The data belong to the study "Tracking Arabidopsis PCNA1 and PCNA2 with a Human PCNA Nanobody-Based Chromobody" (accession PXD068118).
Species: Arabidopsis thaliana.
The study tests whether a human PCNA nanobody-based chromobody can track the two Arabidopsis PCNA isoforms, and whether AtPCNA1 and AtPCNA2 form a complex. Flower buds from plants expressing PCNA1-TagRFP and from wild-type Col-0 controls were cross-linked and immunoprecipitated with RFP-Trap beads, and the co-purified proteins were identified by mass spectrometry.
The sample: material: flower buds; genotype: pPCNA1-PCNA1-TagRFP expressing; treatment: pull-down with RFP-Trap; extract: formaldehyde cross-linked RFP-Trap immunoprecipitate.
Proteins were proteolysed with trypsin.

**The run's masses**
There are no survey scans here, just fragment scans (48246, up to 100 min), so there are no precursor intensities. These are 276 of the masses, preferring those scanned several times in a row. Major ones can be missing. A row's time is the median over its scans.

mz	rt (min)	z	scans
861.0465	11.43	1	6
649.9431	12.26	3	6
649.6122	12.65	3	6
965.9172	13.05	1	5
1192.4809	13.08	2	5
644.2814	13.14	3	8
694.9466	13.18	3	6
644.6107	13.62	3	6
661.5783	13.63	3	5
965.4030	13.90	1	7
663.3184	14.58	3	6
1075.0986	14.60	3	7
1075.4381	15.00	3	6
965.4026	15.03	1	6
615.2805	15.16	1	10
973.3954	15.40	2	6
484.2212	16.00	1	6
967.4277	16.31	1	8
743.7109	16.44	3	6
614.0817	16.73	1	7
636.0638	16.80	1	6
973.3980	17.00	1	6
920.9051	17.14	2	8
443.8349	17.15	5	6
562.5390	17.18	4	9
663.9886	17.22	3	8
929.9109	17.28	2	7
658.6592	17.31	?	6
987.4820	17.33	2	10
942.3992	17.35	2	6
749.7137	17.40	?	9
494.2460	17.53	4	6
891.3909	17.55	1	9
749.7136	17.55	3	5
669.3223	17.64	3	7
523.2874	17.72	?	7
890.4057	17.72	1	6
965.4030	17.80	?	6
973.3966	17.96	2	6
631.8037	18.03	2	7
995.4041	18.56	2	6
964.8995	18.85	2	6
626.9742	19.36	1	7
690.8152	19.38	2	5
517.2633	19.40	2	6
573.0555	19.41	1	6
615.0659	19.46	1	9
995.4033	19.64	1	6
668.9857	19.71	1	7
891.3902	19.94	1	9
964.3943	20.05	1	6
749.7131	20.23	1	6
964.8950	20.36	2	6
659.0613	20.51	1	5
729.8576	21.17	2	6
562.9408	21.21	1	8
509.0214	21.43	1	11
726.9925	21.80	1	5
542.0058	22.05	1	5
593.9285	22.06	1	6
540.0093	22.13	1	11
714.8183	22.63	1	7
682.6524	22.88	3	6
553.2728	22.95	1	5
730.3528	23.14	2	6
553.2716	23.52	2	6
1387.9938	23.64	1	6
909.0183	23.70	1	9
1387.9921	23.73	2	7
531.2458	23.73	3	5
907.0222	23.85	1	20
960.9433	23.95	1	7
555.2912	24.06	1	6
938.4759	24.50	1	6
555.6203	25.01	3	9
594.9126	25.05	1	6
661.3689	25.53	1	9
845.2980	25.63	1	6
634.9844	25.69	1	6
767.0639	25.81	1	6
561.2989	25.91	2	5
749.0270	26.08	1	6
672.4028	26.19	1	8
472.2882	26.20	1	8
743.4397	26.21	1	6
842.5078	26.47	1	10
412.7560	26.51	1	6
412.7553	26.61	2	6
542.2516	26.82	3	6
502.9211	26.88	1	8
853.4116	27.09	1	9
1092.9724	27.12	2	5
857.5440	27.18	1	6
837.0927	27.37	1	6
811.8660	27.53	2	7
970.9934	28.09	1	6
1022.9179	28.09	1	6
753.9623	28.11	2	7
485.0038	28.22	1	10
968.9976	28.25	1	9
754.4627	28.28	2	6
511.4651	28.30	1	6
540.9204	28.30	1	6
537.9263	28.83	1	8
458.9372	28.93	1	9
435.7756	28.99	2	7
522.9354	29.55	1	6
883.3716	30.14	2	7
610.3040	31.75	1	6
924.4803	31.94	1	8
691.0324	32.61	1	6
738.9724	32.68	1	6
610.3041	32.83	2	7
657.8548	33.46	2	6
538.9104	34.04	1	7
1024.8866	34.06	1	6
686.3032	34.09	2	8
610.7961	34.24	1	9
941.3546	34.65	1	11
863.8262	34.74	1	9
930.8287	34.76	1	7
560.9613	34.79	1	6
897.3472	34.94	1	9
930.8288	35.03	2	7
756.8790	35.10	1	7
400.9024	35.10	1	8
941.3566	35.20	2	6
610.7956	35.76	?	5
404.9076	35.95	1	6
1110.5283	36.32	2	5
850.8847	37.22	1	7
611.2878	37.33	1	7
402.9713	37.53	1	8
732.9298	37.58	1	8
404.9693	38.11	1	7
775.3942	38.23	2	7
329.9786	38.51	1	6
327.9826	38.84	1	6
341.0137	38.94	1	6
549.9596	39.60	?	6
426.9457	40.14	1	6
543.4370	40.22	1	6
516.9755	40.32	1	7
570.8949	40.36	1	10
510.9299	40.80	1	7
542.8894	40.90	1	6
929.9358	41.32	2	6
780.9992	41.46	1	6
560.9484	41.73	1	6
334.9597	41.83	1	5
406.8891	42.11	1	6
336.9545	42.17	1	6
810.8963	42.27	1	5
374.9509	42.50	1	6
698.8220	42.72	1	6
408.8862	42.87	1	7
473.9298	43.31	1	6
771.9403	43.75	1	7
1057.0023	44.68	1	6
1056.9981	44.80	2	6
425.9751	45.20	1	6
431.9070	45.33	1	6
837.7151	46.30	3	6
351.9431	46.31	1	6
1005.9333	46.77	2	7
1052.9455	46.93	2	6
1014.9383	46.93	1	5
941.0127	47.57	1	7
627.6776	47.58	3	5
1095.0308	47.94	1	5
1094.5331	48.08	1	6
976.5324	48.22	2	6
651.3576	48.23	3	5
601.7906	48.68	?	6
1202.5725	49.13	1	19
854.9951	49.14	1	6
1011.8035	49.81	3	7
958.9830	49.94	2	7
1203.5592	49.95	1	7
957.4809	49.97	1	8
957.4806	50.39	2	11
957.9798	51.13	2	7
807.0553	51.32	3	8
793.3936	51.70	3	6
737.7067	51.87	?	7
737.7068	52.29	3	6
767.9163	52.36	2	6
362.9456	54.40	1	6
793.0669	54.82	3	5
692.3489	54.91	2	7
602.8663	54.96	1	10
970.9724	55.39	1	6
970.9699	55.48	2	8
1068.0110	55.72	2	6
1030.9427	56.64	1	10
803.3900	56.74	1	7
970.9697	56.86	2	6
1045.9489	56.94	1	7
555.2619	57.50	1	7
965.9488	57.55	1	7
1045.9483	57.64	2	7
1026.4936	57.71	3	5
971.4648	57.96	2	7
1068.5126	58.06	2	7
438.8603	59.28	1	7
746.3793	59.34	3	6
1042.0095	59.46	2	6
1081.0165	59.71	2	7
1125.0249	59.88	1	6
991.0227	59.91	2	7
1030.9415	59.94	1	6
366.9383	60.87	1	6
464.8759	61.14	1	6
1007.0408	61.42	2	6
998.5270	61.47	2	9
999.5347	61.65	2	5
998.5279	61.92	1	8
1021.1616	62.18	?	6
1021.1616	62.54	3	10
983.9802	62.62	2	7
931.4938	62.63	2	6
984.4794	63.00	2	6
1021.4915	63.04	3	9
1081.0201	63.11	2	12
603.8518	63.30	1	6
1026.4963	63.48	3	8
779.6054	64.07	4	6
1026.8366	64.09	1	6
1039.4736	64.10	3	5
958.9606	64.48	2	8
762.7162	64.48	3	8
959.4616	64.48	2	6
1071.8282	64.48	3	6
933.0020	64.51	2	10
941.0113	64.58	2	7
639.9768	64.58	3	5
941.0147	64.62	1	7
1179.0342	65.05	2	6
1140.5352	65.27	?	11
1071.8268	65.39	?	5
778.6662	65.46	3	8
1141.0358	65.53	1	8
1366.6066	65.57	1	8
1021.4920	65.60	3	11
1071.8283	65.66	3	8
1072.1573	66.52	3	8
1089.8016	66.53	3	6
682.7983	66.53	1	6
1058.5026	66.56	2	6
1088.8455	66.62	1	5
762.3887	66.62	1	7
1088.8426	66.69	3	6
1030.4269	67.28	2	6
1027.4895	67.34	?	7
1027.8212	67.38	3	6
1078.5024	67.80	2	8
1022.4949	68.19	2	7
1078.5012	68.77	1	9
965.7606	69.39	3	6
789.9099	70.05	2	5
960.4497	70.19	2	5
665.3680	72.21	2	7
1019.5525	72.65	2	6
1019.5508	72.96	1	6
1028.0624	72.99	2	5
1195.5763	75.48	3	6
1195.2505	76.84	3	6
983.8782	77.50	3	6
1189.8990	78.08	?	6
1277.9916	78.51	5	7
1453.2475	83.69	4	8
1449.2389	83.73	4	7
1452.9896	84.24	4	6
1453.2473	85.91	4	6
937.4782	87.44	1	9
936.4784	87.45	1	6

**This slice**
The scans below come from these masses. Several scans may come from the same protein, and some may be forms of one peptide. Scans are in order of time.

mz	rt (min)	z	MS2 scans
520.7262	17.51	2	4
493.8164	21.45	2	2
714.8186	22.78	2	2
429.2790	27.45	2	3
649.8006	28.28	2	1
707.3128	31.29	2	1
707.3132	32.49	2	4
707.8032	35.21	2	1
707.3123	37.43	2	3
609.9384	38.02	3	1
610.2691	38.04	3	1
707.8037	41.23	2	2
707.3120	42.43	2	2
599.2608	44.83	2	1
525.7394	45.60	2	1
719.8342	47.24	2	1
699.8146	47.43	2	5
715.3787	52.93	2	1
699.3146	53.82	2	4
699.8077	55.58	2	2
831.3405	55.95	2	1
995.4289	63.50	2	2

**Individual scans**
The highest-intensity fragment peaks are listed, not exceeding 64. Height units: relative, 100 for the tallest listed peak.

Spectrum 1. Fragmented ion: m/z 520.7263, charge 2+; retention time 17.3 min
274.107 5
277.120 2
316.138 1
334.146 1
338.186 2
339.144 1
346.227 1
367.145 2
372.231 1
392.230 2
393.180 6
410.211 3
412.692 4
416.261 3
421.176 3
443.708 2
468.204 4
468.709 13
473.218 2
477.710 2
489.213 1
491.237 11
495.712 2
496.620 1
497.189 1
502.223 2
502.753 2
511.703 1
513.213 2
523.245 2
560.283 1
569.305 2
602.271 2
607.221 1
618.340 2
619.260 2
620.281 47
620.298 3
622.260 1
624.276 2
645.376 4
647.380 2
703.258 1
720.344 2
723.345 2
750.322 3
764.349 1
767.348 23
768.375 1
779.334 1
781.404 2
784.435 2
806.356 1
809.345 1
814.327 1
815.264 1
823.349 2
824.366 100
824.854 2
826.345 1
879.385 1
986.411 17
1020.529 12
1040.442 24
Top hit: SEGFEH[Oxidation]YR
Confidence: high, 90%
Could also be: none in contention
Ion assignments: y6 (824.366) | y4 (620.281) | parent (1040.442) | y5 (767.348) | y3 (491.237) | a4 (393.180) | b3 (274.107) | y6++ (412.692) | y7-H2O++ (468.204) | b4 (421.176) | y5-NH3 (750.322) | y2 (338.186) | y4-H2O (602.271) | internal FE (277.120) | y6-H2O (806.356) | b6 (703.258)

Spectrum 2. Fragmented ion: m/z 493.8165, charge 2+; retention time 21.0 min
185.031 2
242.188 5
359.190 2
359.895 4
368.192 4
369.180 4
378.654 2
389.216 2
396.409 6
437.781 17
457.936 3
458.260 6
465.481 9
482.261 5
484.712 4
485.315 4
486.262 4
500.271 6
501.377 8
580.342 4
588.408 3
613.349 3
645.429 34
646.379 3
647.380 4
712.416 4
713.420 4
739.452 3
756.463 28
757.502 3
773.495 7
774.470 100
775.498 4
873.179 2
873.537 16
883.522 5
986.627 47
Top hit: LVQ[Deamidated]GSLLKK
Confidence: very high, 99%
Could also be: none in contention
Ion assignments: y7 (774.470) | parent (986.627) | y6 (645.429) | y7-H2O (756.463) | y8 (873.537) | y4 (501.377) | a5 (458.260) | internal LK (242.188) | b5 (486.262) | b7 (712.416) | y5 (588.408)

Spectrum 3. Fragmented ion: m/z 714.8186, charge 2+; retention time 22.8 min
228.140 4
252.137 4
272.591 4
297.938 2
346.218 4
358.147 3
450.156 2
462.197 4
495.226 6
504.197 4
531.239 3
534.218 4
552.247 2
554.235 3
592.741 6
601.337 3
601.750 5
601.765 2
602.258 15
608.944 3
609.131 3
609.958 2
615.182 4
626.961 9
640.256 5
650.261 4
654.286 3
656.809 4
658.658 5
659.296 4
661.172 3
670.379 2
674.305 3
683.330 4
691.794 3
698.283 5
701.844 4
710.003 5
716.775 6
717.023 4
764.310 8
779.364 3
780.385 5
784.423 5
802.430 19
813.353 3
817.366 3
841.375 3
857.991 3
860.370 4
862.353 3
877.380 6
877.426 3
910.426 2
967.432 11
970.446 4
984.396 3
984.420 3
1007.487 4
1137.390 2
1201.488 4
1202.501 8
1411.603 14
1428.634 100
Top hit: NLSM[Oxidation]GMNLGNM[Oxidation]SK
Confidence: very high, 99%
Could also be: none in contention
Ion assignments: y9 (967.432) | b7 (764.310) | b8 (877.380) | y11-NH3++ (592.741) | y4 (495.226) | b8-NH3 (860.370) | y11 (1201.488) | b6 (650.261) | b4 (462.197) | y7 (779.364) | y8 (910.426) | y5 (552.247)

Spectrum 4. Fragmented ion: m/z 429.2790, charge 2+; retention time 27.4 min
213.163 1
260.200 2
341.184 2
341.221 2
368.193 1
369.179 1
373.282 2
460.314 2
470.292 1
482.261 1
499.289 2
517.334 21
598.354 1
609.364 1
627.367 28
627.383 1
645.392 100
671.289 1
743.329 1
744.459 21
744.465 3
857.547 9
Top hit: LVQGSLLK
Confidence: very high, 99%
Could also be: none in contention
Ion assignments: y6 (645.392) | y7 (744.459) | y5 (517.334) | parent (857.547) | b3 (341.221) | y3 (373.282) | y4 (460.314) | y2 (260.200) | b6 (598.354) | y6-H2O (627.383) | b2 (213.163)

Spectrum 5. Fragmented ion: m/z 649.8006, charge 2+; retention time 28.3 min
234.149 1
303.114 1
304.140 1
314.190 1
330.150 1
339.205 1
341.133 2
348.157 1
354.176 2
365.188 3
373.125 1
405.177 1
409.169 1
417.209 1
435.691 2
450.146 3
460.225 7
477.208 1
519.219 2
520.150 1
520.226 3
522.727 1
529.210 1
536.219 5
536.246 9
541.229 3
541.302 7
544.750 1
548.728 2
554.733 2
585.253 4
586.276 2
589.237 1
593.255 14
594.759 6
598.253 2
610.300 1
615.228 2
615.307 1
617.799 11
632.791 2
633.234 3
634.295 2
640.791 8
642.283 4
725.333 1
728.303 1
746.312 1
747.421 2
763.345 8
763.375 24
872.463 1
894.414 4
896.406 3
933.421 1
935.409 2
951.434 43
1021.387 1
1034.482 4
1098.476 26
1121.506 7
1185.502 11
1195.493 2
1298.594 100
Top hit: LSM[Oxidation]GMNLGNMSK
Confidence: very high, 99%
Could also be: none in contention
Ion assignments: parent (1298.594) | y9 (951.434) | y10 (1098.476) | y7 (763.375) | y11++ (593.255) | parent-CH4SO++ (617.799) | y11 (1185.502) | y5 (536.246) | parent-H2O++ (640.791) | b7 (763.345) | y11-CH4SO (1121.506) | b5 (536.219) | y8 (894.414) | internal M[Oxidation]GMN (450.146) | y10-NH3++ (541.229) | y3 (365.188) | b6-NH3 (633.234) | y5-NH3 (519.219) | b3 (348.157) | b7-NH3 (746.312) | y9-H2O (933.421) | b3-H2O (330.150) | b4 (405.177)

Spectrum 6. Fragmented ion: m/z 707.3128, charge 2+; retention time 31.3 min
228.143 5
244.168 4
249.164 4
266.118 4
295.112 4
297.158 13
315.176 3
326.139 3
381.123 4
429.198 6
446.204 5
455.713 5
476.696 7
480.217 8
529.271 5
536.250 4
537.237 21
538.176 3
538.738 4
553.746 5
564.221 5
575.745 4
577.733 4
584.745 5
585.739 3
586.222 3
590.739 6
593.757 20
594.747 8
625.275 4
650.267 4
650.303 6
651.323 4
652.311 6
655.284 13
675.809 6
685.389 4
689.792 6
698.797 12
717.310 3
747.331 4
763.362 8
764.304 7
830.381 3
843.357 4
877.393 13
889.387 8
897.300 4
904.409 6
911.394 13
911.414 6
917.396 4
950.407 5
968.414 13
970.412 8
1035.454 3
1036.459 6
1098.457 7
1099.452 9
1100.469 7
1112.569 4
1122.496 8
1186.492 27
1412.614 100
Against scan 3, this peptide measures about 15.01 Da lighter. Shared peaks include scan 3's b6, b7 and b8. Moved by the same mass: that scan's y4 to 480.217, y5 to 537.237, y11 to 1186.492.
Top hit: NLSMGM[Oxidation]NLGN[Deamidated]MSK
Confidence: high, 90%
Could also be: none in contention
Ion assignments: y11 (1186.492) | y5 (537.237) | y11++ (593.757) | b8 (877.393) | y9 (968.414) | b3-H2O (297.158) | y8 (911.394) | parent-NH3++ (698.797) | y10 (1099.452) | y11-CH4SO (1122.496) | y4 (480.217) | b7 (764.304) | y12++ (650.303) | y11-H2O++ (584.745) | y9-H2O (950.407) | b4 (446.204) | b6 (650.267) | y7-NH3 (747.331) | b9-NH3 (917.396)

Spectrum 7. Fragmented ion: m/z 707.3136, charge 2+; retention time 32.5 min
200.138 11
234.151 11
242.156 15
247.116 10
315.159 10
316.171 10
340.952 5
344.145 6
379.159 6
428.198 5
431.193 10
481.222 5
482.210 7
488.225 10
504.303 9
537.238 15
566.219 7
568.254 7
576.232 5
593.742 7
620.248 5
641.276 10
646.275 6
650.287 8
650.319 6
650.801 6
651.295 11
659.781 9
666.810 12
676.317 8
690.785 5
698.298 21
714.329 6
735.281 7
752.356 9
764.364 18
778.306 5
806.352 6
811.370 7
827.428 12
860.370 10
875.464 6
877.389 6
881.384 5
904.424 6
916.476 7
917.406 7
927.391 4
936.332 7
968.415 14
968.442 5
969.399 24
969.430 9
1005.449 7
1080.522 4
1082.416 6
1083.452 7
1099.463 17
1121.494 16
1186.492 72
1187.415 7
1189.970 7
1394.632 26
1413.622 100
Same precursor as scan 6. Recurring here: that scan's b8, y5, y9, y10, y11 and y12++.
Top hit: NLSMGM[Oxidation]NLGN[Deamidated]MSK
Confidence: high, 90%
Could also be: none in contention
Ion assignments: parent (1413.622) | y11 (1186.492) | parent-H2O++ (698.298) | y7 (764.364) | y10 (1099.463) | y5 (537.238) | y9 (968.415) | a2 (200.138) | b8-NH3 (860.370) | y12-H2O++ (641.276) | y12++ (650.287) | y11++ (593.742) | y6 (650.319) | y9-CH4SO (904.424) | y10-NH3 (1082.416) | b8 (877.389) | b4-H2O (428.198)

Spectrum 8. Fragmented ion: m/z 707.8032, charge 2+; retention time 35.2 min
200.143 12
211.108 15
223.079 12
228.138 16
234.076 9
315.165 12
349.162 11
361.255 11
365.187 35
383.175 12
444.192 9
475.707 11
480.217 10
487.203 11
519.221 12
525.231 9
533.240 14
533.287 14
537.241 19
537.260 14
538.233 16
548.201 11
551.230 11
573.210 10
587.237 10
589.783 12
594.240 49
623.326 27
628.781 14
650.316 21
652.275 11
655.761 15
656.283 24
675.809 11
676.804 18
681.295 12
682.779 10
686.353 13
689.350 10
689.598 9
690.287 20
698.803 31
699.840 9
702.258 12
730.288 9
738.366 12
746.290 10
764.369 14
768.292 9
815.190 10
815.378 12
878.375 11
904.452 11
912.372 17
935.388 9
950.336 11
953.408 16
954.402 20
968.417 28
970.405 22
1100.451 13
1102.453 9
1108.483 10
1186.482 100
Compared with scan 7, the neutral mass is about 0.98 Da heavier. The peaks in common include that scan's y5 and y6. Moved by the same mass, divided by the ion's charge: scan 7's b8 to 878.375, y10 to 1100.451, y11++ to 594.240.
Top hit: NLSM[Oxidation]GMN[Deamidated]LGN[Deamidated]MSK
Confidence: moderate, 75%
Could also be: none in contention
Ion assignments: y11++ (594.240) | y3 (365.187) | parent-H2O++ (698.803) | y6 (650.316) | y5 (537.241) | y9 (953.408) | b2 (228.138) | b2-NH3 (211.108) | y10 (1100.451) | a2 (200.143) | y7++ (383.175) | b5 (519.221) | b3 (315.165) | b8 (878.375) | parent-CH4SO++ (675.809) | y4 (480.217) | b4-H2O (444.192) | b9 (935.388)

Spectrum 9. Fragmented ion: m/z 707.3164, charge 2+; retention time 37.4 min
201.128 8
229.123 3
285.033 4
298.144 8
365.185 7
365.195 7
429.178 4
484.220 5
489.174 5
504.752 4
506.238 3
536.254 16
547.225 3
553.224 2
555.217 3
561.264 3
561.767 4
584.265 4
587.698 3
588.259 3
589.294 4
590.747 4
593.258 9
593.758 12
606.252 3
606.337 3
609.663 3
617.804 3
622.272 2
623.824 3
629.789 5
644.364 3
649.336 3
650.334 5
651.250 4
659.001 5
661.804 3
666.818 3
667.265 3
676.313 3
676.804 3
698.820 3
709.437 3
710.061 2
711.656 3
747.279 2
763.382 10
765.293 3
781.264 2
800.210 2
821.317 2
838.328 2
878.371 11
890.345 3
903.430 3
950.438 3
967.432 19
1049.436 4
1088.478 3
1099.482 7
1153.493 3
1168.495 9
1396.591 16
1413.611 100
Against scan 5, the neutral mass is about 115.03 Da heavier. Shared peaks include scan 5's y3, y5, y7 and y11++. Shifted by that mass: scan 5's b5 to 651.250 (b6 here), b7 to 878.371 (b8 here).
Top hit: N[Deamidated]LSMGM[Oxidation]NLGNMSK
Confidence: very high, 99%
Could also be: none in contention
Ion assignments: parent (1413.611) | y9 (967.432) | y5 (536.254) | y11++ isotope (593.758) | b8 (878.371) | y7 (763.382) | y11++ (593.258) | y11-NH3 (1168.495) | b3-H2O (298.144) | y3 (365.185) | y9++ (484.220) | b10 (1049.436) | b4-H2O (429.178) | b6 (651.250) | y6 (649.336) | b7 (765.293) | b7-H2O (747.279)

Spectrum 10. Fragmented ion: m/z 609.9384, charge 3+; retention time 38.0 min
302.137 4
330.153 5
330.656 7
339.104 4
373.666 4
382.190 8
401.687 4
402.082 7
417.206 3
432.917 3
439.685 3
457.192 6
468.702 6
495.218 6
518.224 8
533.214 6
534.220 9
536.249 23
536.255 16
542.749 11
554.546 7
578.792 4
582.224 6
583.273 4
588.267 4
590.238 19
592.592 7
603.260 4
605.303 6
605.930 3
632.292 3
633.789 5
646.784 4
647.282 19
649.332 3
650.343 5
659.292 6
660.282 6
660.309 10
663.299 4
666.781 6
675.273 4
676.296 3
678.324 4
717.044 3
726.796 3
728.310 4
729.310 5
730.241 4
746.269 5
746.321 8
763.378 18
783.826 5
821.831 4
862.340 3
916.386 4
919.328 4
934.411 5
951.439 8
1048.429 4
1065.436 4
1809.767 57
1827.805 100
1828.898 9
Compared with scan 5, the neutral mass is about 529.21 Da heavier. Recurring here: that scan's y5, y7 and y9. Moved by the same mass: scan 5's b5 to 1065.436 (b9 here).
Top hit: C[Carbamidomethyl]DRNLSMGMNLGNMSK
Confidence: high, 90%
Could also be: none in contention
Ion assignments: parent (1827.805) | y5 (536.249) | b10++ (590.238) | y7 (763.378) | y9 (951.439) | y7++ (382.190) | b6 (746.321) | b12-NH3++ (666.781) | b9++ (533.214) | b5 (659.292) | b6-NH3 (729.310) | b5++ (330.153) | y9-NH3 (934.411) | b9 (1065.436) | b6++ (373.666) | b6-H2O (728.310) | b11++ (646.784) | b8-H2O (916.386) | y6 (649.332)

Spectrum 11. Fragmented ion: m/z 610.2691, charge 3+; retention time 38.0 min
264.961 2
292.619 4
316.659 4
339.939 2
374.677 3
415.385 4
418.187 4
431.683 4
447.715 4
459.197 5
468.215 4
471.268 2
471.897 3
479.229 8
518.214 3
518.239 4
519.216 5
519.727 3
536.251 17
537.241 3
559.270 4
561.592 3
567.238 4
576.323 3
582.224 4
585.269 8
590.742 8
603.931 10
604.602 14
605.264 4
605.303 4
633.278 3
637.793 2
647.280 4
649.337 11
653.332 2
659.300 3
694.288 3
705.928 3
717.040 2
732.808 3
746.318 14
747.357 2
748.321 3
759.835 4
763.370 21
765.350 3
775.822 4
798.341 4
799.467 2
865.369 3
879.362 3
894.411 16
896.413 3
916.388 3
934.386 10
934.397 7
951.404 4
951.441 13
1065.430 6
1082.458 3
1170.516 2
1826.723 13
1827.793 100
Top hit: C[Carbamidomethyl]DRNLSMGMNLGNMSK at M+1
Confidence: very high, 98%
Could also be: none in contention
Ion assignments: parent (1827.793) | y7 (763.370) | y5 (536.251) | y8 (894.411) | b6 (746.318) | y9 (951.441) | y6 (649.337) | parent-H2O+++ (603.931) | b8 (934.386) | y4 (479.229) | y11++ (585.269) | y9-NH3 (934.397) | b9 (1065.430) | y5-NH3 (519.216) | y8++ (447.715) | y6-NH3++ (316.659) | y5-H2O (518.239) | y12-NH3++ (633.278) | y10 (1082.458) | b8-H2O (916.388) | b5 (659.300) | internal RNLS (471.268)

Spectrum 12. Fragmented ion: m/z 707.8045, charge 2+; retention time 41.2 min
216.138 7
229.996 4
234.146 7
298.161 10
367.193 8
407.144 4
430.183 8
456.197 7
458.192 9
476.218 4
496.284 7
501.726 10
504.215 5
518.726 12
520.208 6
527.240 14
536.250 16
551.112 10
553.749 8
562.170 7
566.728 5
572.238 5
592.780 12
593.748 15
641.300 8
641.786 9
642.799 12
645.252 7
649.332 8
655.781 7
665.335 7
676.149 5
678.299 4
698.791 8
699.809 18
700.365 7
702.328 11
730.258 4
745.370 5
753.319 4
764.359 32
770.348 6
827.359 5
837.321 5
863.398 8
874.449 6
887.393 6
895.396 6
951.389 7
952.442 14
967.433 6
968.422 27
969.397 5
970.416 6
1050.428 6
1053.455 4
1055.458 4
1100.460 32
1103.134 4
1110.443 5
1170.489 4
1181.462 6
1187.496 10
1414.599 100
Relative to scan 9, the neutral mass is about 0.98 Da heavier. Shared peaks include scan 9's y5 and y6. Shifted by that mass, divided by the ion's charge: that scan's b10 to 1050.428, y7 to 764.359, y9 to 968.422, y11++ to 593.748.
Top hit: N[Deamidated]LSMGM[Oxidation]N[Deamidated]LGNMSK
Confidence: moderate, 70%
Could also be: N[Deamidated]LSM[Oxidation]GMN[Deamidated]LGNMSK (very low, 30%)
The site of the modification is ambiguous.
Ion assignments under the best match: parent (1414.599) | y7 (764.359) | y9 (968.422) | y5 (536.250) | y11++ (593.748) | y12-NH3++ (641.786) | parent-H2O++ (698.791) | y6 (649.332) | y2 (234.146) | y8++ (456.197) | y9-NH3 (951.389) | y2-H2O (216.138) | b10 (1050.428) | b11 (1181.462) | b5 (504.215) | a5 (476.218)

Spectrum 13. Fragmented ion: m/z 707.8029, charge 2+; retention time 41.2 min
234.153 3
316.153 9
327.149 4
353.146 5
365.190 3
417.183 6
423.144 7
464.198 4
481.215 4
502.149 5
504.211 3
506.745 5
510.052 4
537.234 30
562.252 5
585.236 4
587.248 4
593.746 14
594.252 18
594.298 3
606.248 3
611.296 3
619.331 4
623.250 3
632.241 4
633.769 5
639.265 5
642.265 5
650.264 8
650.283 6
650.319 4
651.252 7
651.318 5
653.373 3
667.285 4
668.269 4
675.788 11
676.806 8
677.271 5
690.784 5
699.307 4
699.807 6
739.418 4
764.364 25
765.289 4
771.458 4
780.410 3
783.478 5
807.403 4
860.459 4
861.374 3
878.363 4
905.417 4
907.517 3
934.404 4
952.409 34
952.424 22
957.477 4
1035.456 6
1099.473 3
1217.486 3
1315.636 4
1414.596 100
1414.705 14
Relative to scan 9, the neutral mass is about 0.97 Da heavier. The peaks in common include scan 9's b6, b7, b8 and y3. Shifted by that mass, divided by the ion's charge: that scan's y5 to 537.234, y6 to 650.319, y7 to 764.364, y11++ to 593.746.
Top hit: N[Deamidated]LSM[Oxidation]GMNLGN[Deamidated]MSK
Confidence: very high, 98%
Could also be: none in contention
Ion assignments: parent (1414.596) | y5 (537.234) | y7 (764.364) | y9 (952.424) | y11++ isotope (594.252) | y11++ (593.746) | b3 (316.153) | b6 (651.252) | y12++ (650.283) | internal LGN[Deamidated]M (417.183) | y10-CH4SO (1035.456) | b7 (765.289) | y11-NH3++ (585.236) | b8 (878.363) | b6-CH4SO (587.248) | y6 (650.319) | y9-H2O (934.404) | y3 (365.190) | a6 (623.250) | y10 (1099.473)

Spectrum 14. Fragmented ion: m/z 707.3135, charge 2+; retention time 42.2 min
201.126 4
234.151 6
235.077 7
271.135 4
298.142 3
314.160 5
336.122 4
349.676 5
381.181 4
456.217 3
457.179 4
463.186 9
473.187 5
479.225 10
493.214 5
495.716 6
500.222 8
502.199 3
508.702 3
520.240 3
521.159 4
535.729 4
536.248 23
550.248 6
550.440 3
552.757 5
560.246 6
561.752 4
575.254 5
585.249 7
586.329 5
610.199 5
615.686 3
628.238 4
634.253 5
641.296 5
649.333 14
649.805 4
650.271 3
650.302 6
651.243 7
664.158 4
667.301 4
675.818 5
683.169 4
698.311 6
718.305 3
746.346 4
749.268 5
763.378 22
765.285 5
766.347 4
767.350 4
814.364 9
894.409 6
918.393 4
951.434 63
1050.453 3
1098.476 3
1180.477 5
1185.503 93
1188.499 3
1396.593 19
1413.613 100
The same precursor as scan 9, but 5 min later. A modification may sit on another residue here, which would move the fragments between the two sites. Shared peaks include scan 9's b6, b7, y5, y6 and y7.
Top hit: N[Deamidated]LSM[Oxidation]GMNLGNMSK
Confidence: very high, 98%
Could also be: none in contention
Ion assignments: parent (1413.613) | y11 (1185.503) | y9 (951.434) | y5 (536.248) | y7 (763.378) | y6 (649.333) | y4 (479.225) | b4 (463.186) | b6 (651.243) | parent-H2O++ (698.311) | y8 (894.409) | y12++ isotope (650.302) | b7 (765.285) | y12-NH3++ (641.296) | b11 (1180.477) | a2 (201.126) | y12++ (649.805) | y7-NH3 (746.346) | y10 (1098.476) | b5-H2O (502.199) | b3-H2O (298.142)

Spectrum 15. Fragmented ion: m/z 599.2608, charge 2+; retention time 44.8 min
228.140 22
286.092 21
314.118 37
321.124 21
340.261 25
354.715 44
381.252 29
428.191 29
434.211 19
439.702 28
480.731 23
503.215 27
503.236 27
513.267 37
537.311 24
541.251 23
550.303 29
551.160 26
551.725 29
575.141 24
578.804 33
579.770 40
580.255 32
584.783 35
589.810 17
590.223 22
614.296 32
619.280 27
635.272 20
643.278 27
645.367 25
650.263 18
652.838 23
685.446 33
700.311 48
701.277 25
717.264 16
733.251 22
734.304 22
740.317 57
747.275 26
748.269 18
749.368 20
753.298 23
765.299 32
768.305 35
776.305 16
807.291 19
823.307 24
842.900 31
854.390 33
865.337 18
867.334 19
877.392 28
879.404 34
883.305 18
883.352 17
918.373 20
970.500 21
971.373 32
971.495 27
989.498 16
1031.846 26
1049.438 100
Top hit: NLSMGM[Oxidation]NLGNM
Confidence: low, 40%
Could also be: NLSM[Oxidation]GMNLGNM (very low, 15%)
The site of the modification is ambiguous.
Ion assignments under the best match: b7-CH4SO (700.311) | b4-H2O (428.191) | b8 (877.392) | b5 (503.236) | b7-NH3 (747.275) | y3 (321.124) | y4 (434.211) | b6 (650.263) | y8 (883.352)

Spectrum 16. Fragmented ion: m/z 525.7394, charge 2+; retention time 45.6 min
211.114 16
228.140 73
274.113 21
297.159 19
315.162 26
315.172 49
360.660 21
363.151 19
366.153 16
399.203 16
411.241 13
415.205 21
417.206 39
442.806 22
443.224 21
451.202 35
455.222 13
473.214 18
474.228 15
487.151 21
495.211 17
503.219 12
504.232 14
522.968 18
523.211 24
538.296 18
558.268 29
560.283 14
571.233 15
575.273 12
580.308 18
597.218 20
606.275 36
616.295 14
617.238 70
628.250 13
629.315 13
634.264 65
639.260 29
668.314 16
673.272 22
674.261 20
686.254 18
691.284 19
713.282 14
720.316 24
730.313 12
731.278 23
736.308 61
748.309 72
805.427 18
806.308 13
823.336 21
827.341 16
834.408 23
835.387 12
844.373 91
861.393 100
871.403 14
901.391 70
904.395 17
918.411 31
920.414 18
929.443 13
Top hit: NLSMGMNLGN
Confidence: very high, 99%
Could also be: none in contention
Ion assignments: b8 (861.393) | b8-NH3 (844.373) | b7 (748.309) | b6-NH3 (617.238) | b9-NH3 (901.391) | b6 (634.264) | y7 (736.308) | y4 (417.206) | b9 (918.411) | b3 (315.162) | a7 (720.316) | b7-NH3 (731.278) | y8 (823.336) | b3-H2O (297.159) | y8-NH3 (806.308) | b5 (503.219)

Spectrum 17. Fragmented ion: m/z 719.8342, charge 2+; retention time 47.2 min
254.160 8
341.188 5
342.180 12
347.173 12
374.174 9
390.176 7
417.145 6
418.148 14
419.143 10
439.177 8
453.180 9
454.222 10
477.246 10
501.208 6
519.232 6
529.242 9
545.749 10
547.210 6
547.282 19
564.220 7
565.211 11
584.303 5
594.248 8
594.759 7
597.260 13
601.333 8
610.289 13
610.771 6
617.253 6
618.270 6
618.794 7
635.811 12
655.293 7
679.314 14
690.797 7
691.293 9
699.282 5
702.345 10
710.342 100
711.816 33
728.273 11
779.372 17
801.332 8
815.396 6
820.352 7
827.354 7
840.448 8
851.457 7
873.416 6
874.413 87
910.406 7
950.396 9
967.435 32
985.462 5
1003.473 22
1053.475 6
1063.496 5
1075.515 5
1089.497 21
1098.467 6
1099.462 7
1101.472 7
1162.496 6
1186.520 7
Top hit: [Delta:H(2)C(2)]-NLSMGMNLGNM[Oxidation]SK
Confidence: very low, 35%
Could also be: none in contention
Ion assignments: y9 (967.435) | y7 (779.372) | b5 (529.242) | y9-NH3 (950.396) | y6-CH4SO (601.333) | y10 isotope (1099.462) | y8 (910.406) | y10 (1098.467) | b3 (341.188)

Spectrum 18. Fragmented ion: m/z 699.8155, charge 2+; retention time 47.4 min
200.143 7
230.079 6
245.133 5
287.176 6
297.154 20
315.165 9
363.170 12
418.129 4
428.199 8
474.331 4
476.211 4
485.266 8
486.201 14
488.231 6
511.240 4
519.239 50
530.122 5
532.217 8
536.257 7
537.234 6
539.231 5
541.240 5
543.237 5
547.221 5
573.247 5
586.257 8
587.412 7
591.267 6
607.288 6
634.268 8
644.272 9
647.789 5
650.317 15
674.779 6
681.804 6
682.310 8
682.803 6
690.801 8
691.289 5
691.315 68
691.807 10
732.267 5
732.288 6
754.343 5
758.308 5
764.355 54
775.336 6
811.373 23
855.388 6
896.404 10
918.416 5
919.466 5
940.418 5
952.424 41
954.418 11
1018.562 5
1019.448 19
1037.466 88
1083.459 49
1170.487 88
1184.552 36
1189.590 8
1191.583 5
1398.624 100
Top hit: NLSMGMNLGN[Deamidated]MSK at M+1
Confidence: high, 90%
Could also be: none in contention
Ion assignments: y11 (1170.487) | y7 (764.355) | y10 (1083.459) | y9 (952.424) | b3-H2O (297.154) | y6 (650.317) | b5-NH3 (486.201) | b3 (315.165) | b6 (634.268) | parent-NH3++ (690.801) | b4-H2O (428.199) | a2 (200.143) | a3 (287.176) | y5 (537.234) | b9 (918.416)

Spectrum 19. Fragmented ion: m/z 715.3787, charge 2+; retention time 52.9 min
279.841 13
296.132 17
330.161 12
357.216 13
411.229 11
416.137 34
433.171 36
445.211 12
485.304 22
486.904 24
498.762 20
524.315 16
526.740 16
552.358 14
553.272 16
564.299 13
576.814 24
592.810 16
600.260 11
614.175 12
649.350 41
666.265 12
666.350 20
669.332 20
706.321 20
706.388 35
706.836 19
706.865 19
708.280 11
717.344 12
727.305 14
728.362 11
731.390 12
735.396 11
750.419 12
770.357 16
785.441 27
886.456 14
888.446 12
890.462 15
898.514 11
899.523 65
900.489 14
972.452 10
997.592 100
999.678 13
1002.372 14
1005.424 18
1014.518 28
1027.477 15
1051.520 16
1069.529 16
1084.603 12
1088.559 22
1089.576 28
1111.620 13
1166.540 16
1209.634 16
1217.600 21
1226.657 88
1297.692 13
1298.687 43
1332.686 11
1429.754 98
Top hit: VLESIKDLVNDAN
Confidence: very high, 99%
Could also be: none in contention
Ion assignments: b9 (997.592) | parent (1429.754) | b11 (1226.657) | b12++ (649.350) | y4 (433.171) | parent-H2O++ (706.388) | y4-NH3 (416.137) | b7 (785.441) | y10 (1088.559) | y11 (1217.600) | parent-NH3++ (706.865) | b5-H2O (524.315) | b11-NH3 (1209.634) | internal IKD (357.216) | b10 (1111.620) | b12 (1297.692) | y8 (888.446) | b8 (898.514) | b4-H2O (411.229)

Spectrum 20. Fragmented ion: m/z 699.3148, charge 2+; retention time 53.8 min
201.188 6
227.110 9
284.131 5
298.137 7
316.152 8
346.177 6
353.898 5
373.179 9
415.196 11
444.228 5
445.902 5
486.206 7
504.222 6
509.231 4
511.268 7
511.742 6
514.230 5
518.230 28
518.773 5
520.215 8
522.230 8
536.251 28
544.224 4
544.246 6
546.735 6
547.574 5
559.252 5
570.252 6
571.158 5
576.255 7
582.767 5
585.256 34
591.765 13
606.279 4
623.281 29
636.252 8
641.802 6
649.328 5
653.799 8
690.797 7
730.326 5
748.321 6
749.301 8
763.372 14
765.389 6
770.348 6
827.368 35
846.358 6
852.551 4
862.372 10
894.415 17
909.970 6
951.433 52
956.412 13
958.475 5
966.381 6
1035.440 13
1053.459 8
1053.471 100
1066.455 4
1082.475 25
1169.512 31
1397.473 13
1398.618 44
Compared with scan 14, this peptide measures about 16.00 Da lighter. The peaks in common include that scan's y5, y6, y7, y8 and y9. Moved by the same mass, divided by the ion's charge: that scan's b7 to 749.301, y10 to 1082.475, y11 to 1169.512, y12++ to 641.802.
Top hit: N[Deamidated]LSMGMNLGNMSK
Confidence: very high, 98%
Could also be: none in contention
Ion assignments: y9 (951.433) | y11++ (585.256) | y11 (1169.512) | y5 (536.251) | y5-H2O (518.230) | y10 (1082.475) | y8 (894.415) | y7 (763.372) | b8 (862.372) | b7 (749.301) | b3 (316.152) | y11-H2O++ (576.255) | b3-H2O (298.137) | b5-H2O (486.206) | parent-NH3++ (690.797) | y12++ (641.802) | b5 (504.222) | y6 (649.328)

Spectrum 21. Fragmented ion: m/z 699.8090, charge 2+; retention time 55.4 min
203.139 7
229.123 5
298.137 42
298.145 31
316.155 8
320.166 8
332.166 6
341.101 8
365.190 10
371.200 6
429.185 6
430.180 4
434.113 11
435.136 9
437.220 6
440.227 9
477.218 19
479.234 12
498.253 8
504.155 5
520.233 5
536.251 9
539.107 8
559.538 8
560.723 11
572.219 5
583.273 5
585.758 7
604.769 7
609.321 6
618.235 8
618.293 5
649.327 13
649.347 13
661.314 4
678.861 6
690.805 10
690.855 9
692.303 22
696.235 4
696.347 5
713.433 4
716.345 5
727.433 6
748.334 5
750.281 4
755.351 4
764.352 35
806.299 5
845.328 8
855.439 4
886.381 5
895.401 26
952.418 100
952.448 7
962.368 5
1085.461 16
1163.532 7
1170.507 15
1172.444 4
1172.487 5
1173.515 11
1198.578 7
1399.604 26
Against scan 20, this peptide measures about 0.99 Da heavier. Shared peaks include that scan's b3, y5 and y6. Shifted by that mass: scan 20's b7 to 750.281, y7 to 764.352, y8 to 895.401, y9 to 952.418, y11 to 1170.507.
Top hit: N[Deamidated]LSMGMN[Deamidated]LGNMSK
Confidence: very high, 98%
Could also be: none in contention
Ion assignments: y9 (952.418) | b3-H2O (298.137) | y7 (764.352) | y8 (895.401) | y11 (1170.507) | y6 (649.327) | y4 (479.234) | y3 (365.190) | parent-H2O++ (690.805) | y5 (536.251) | internal MGMN[Deamidated] (435.136) | b3 (316.155) | b6-NH3 (618.235) | y11++ (585.758) | b4-H2O (429.185) | internal LSM (332.166) | b7 (750.281)

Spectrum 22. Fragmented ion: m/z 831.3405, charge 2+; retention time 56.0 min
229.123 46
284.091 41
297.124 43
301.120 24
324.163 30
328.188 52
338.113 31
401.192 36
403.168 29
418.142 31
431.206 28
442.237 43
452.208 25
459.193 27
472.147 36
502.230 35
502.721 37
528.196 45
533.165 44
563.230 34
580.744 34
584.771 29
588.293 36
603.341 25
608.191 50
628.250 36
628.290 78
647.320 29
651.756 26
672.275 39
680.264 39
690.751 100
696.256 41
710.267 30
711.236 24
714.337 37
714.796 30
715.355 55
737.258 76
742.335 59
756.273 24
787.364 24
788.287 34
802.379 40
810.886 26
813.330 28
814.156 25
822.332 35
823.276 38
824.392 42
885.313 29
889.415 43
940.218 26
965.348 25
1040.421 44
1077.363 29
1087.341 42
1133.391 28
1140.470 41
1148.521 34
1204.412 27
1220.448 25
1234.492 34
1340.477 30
Top hit: DLVNDANFDC[Carbamidomethyl]SSTGF
Confidence: moderate, 70%
Could also be: none in contention
Ion assignments: b6 (628.290) | b7 (742.335) | b3 (328.188) | b4 (442.237) | b8 (889.415) | parent-H2O++ (822.332) | b11-NH3 (1234.492) | y11 (1220.448)

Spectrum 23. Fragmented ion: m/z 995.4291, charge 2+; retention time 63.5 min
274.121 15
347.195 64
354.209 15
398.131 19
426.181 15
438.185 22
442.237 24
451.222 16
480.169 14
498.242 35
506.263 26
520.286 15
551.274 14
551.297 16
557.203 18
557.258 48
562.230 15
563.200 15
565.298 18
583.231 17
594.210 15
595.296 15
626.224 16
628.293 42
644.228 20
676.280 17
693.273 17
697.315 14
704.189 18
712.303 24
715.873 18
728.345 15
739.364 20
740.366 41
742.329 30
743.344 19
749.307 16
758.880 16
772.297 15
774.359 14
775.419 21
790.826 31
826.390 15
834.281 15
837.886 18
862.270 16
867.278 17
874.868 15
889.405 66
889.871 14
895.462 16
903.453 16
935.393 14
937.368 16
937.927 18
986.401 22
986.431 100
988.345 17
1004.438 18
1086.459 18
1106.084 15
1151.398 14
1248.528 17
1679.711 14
Top hit: DLVNDANFDC[Carbamidomethyl]SSTGFSLQ
Confidence: very high, 99%
Could also be: none in contention
Ion assignments: y9 (986.431) | b8 (889.405) | y3 (347.195) | b5 (557.258) | b6 (628.293) | b7 (742.329) | b4 (442.237) | y7 (739.364) | b9 (1004.438) | y11 (1248.528) | y8 (826.390) | y5 (551.274)

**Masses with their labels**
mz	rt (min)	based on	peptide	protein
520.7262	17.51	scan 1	SEGFEH[Oxidation]YR	PCNA (or a close relative)
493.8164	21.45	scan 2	LVQ[Deamidated]GSLLKK	PCNA (or a close relative)
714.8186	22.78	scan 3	NLSM[Oxidation]GMNLGNM[Oxidation]SK	PCNA (or a close relative)
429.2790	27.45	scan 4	LVQGSLLK	PCNA (or a close relative)
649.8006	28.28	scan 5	LSM[Oxidation]GMNLGNMSK	PCNA (or a close relative)
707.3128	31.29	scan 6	NLSMGM[Oxidation]NLGN[Deamidated]MSK	PCNA (or a close relative)
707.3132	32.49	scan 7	NLSMGM[Oxidation]NLGN[Deamidated]MSK	PCNA (or a close relative)
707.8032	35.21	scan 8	NLSM[Oxidation]GMN[Deamidated]LGN[Deamidated]MSK (uncertain)	PCNA (or a close relative), if the peptide is right
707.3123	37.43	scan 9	N[Deamidated]LSMGM[Oxidation]NLGNMSK	PCNA (or a close relative)
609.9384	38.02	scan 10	C[Carbamidomethyl]DRNLSMGMNLGNMSK	PCNA (or a close relative)
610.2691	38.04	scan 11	C[Carbamidomethyl]DRNLSMGMNLGNMSK at M+1	PCNA (or a close relative)
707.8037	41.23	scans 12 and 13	N[Deamidated]LSM[Oxidation]GMNLGN[Deamidated]MSK	PCNA (or a close relative)
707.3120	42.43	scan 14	N[Deamidated]LSM[Oxidation]GMNLGNMSK	PCNA (or a close relative)
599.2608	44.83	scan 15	NLSMGM[Oxidation]NLGNM (only a guess)	PCNA (or a close relative), if the peptide is right
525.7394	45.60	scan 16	NLSMGMNLGN	PCNA (or a close relative)
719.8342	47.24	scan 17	[Delta:H(2)C(2)]-NLSMGMNLGNM[Oxidation]SK (only a guess)	PCNA (or a close relative), if the peptide is right
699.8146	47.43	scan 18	NLSMGMNLGN[Deamidated]MSK at M+1	PCNA (or a close relative)
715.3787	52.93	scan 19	VLESIKDLVNDAN	PCNA
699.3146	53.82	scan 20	N[Deamidated]LSMGMNLGNMSK	PCNA (or a close relative)
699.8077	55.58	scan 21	N[Deamidated]LSMGMN[Deamidated]LGNMSK	PCNA (or a close relative)
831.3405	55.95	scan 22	DLVNDANFDC[Carbamidomethyl]SSTGF (uncertain)	PCNA, if the peptide is right
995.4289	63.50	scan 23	DLVNDANFDC[Carbamidomethyl]SSTGFSLQ	PCNA

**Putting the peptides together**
- Scans 1, 2, 3, 4, 5, 6, 7, 9, 10, 11, 12, 13, 14, 16, 18, 19, 20, 21 and 23: 9 peptides of Proliferating cellular nuclear antigen 1 (PCNA, Q9M7Q7). These scans cover residues 6-38 and 54-77 of its 263 residues. 7 of the peptides could also come from a close relative. Scans 8, 15, 17 and 22 may belong here too.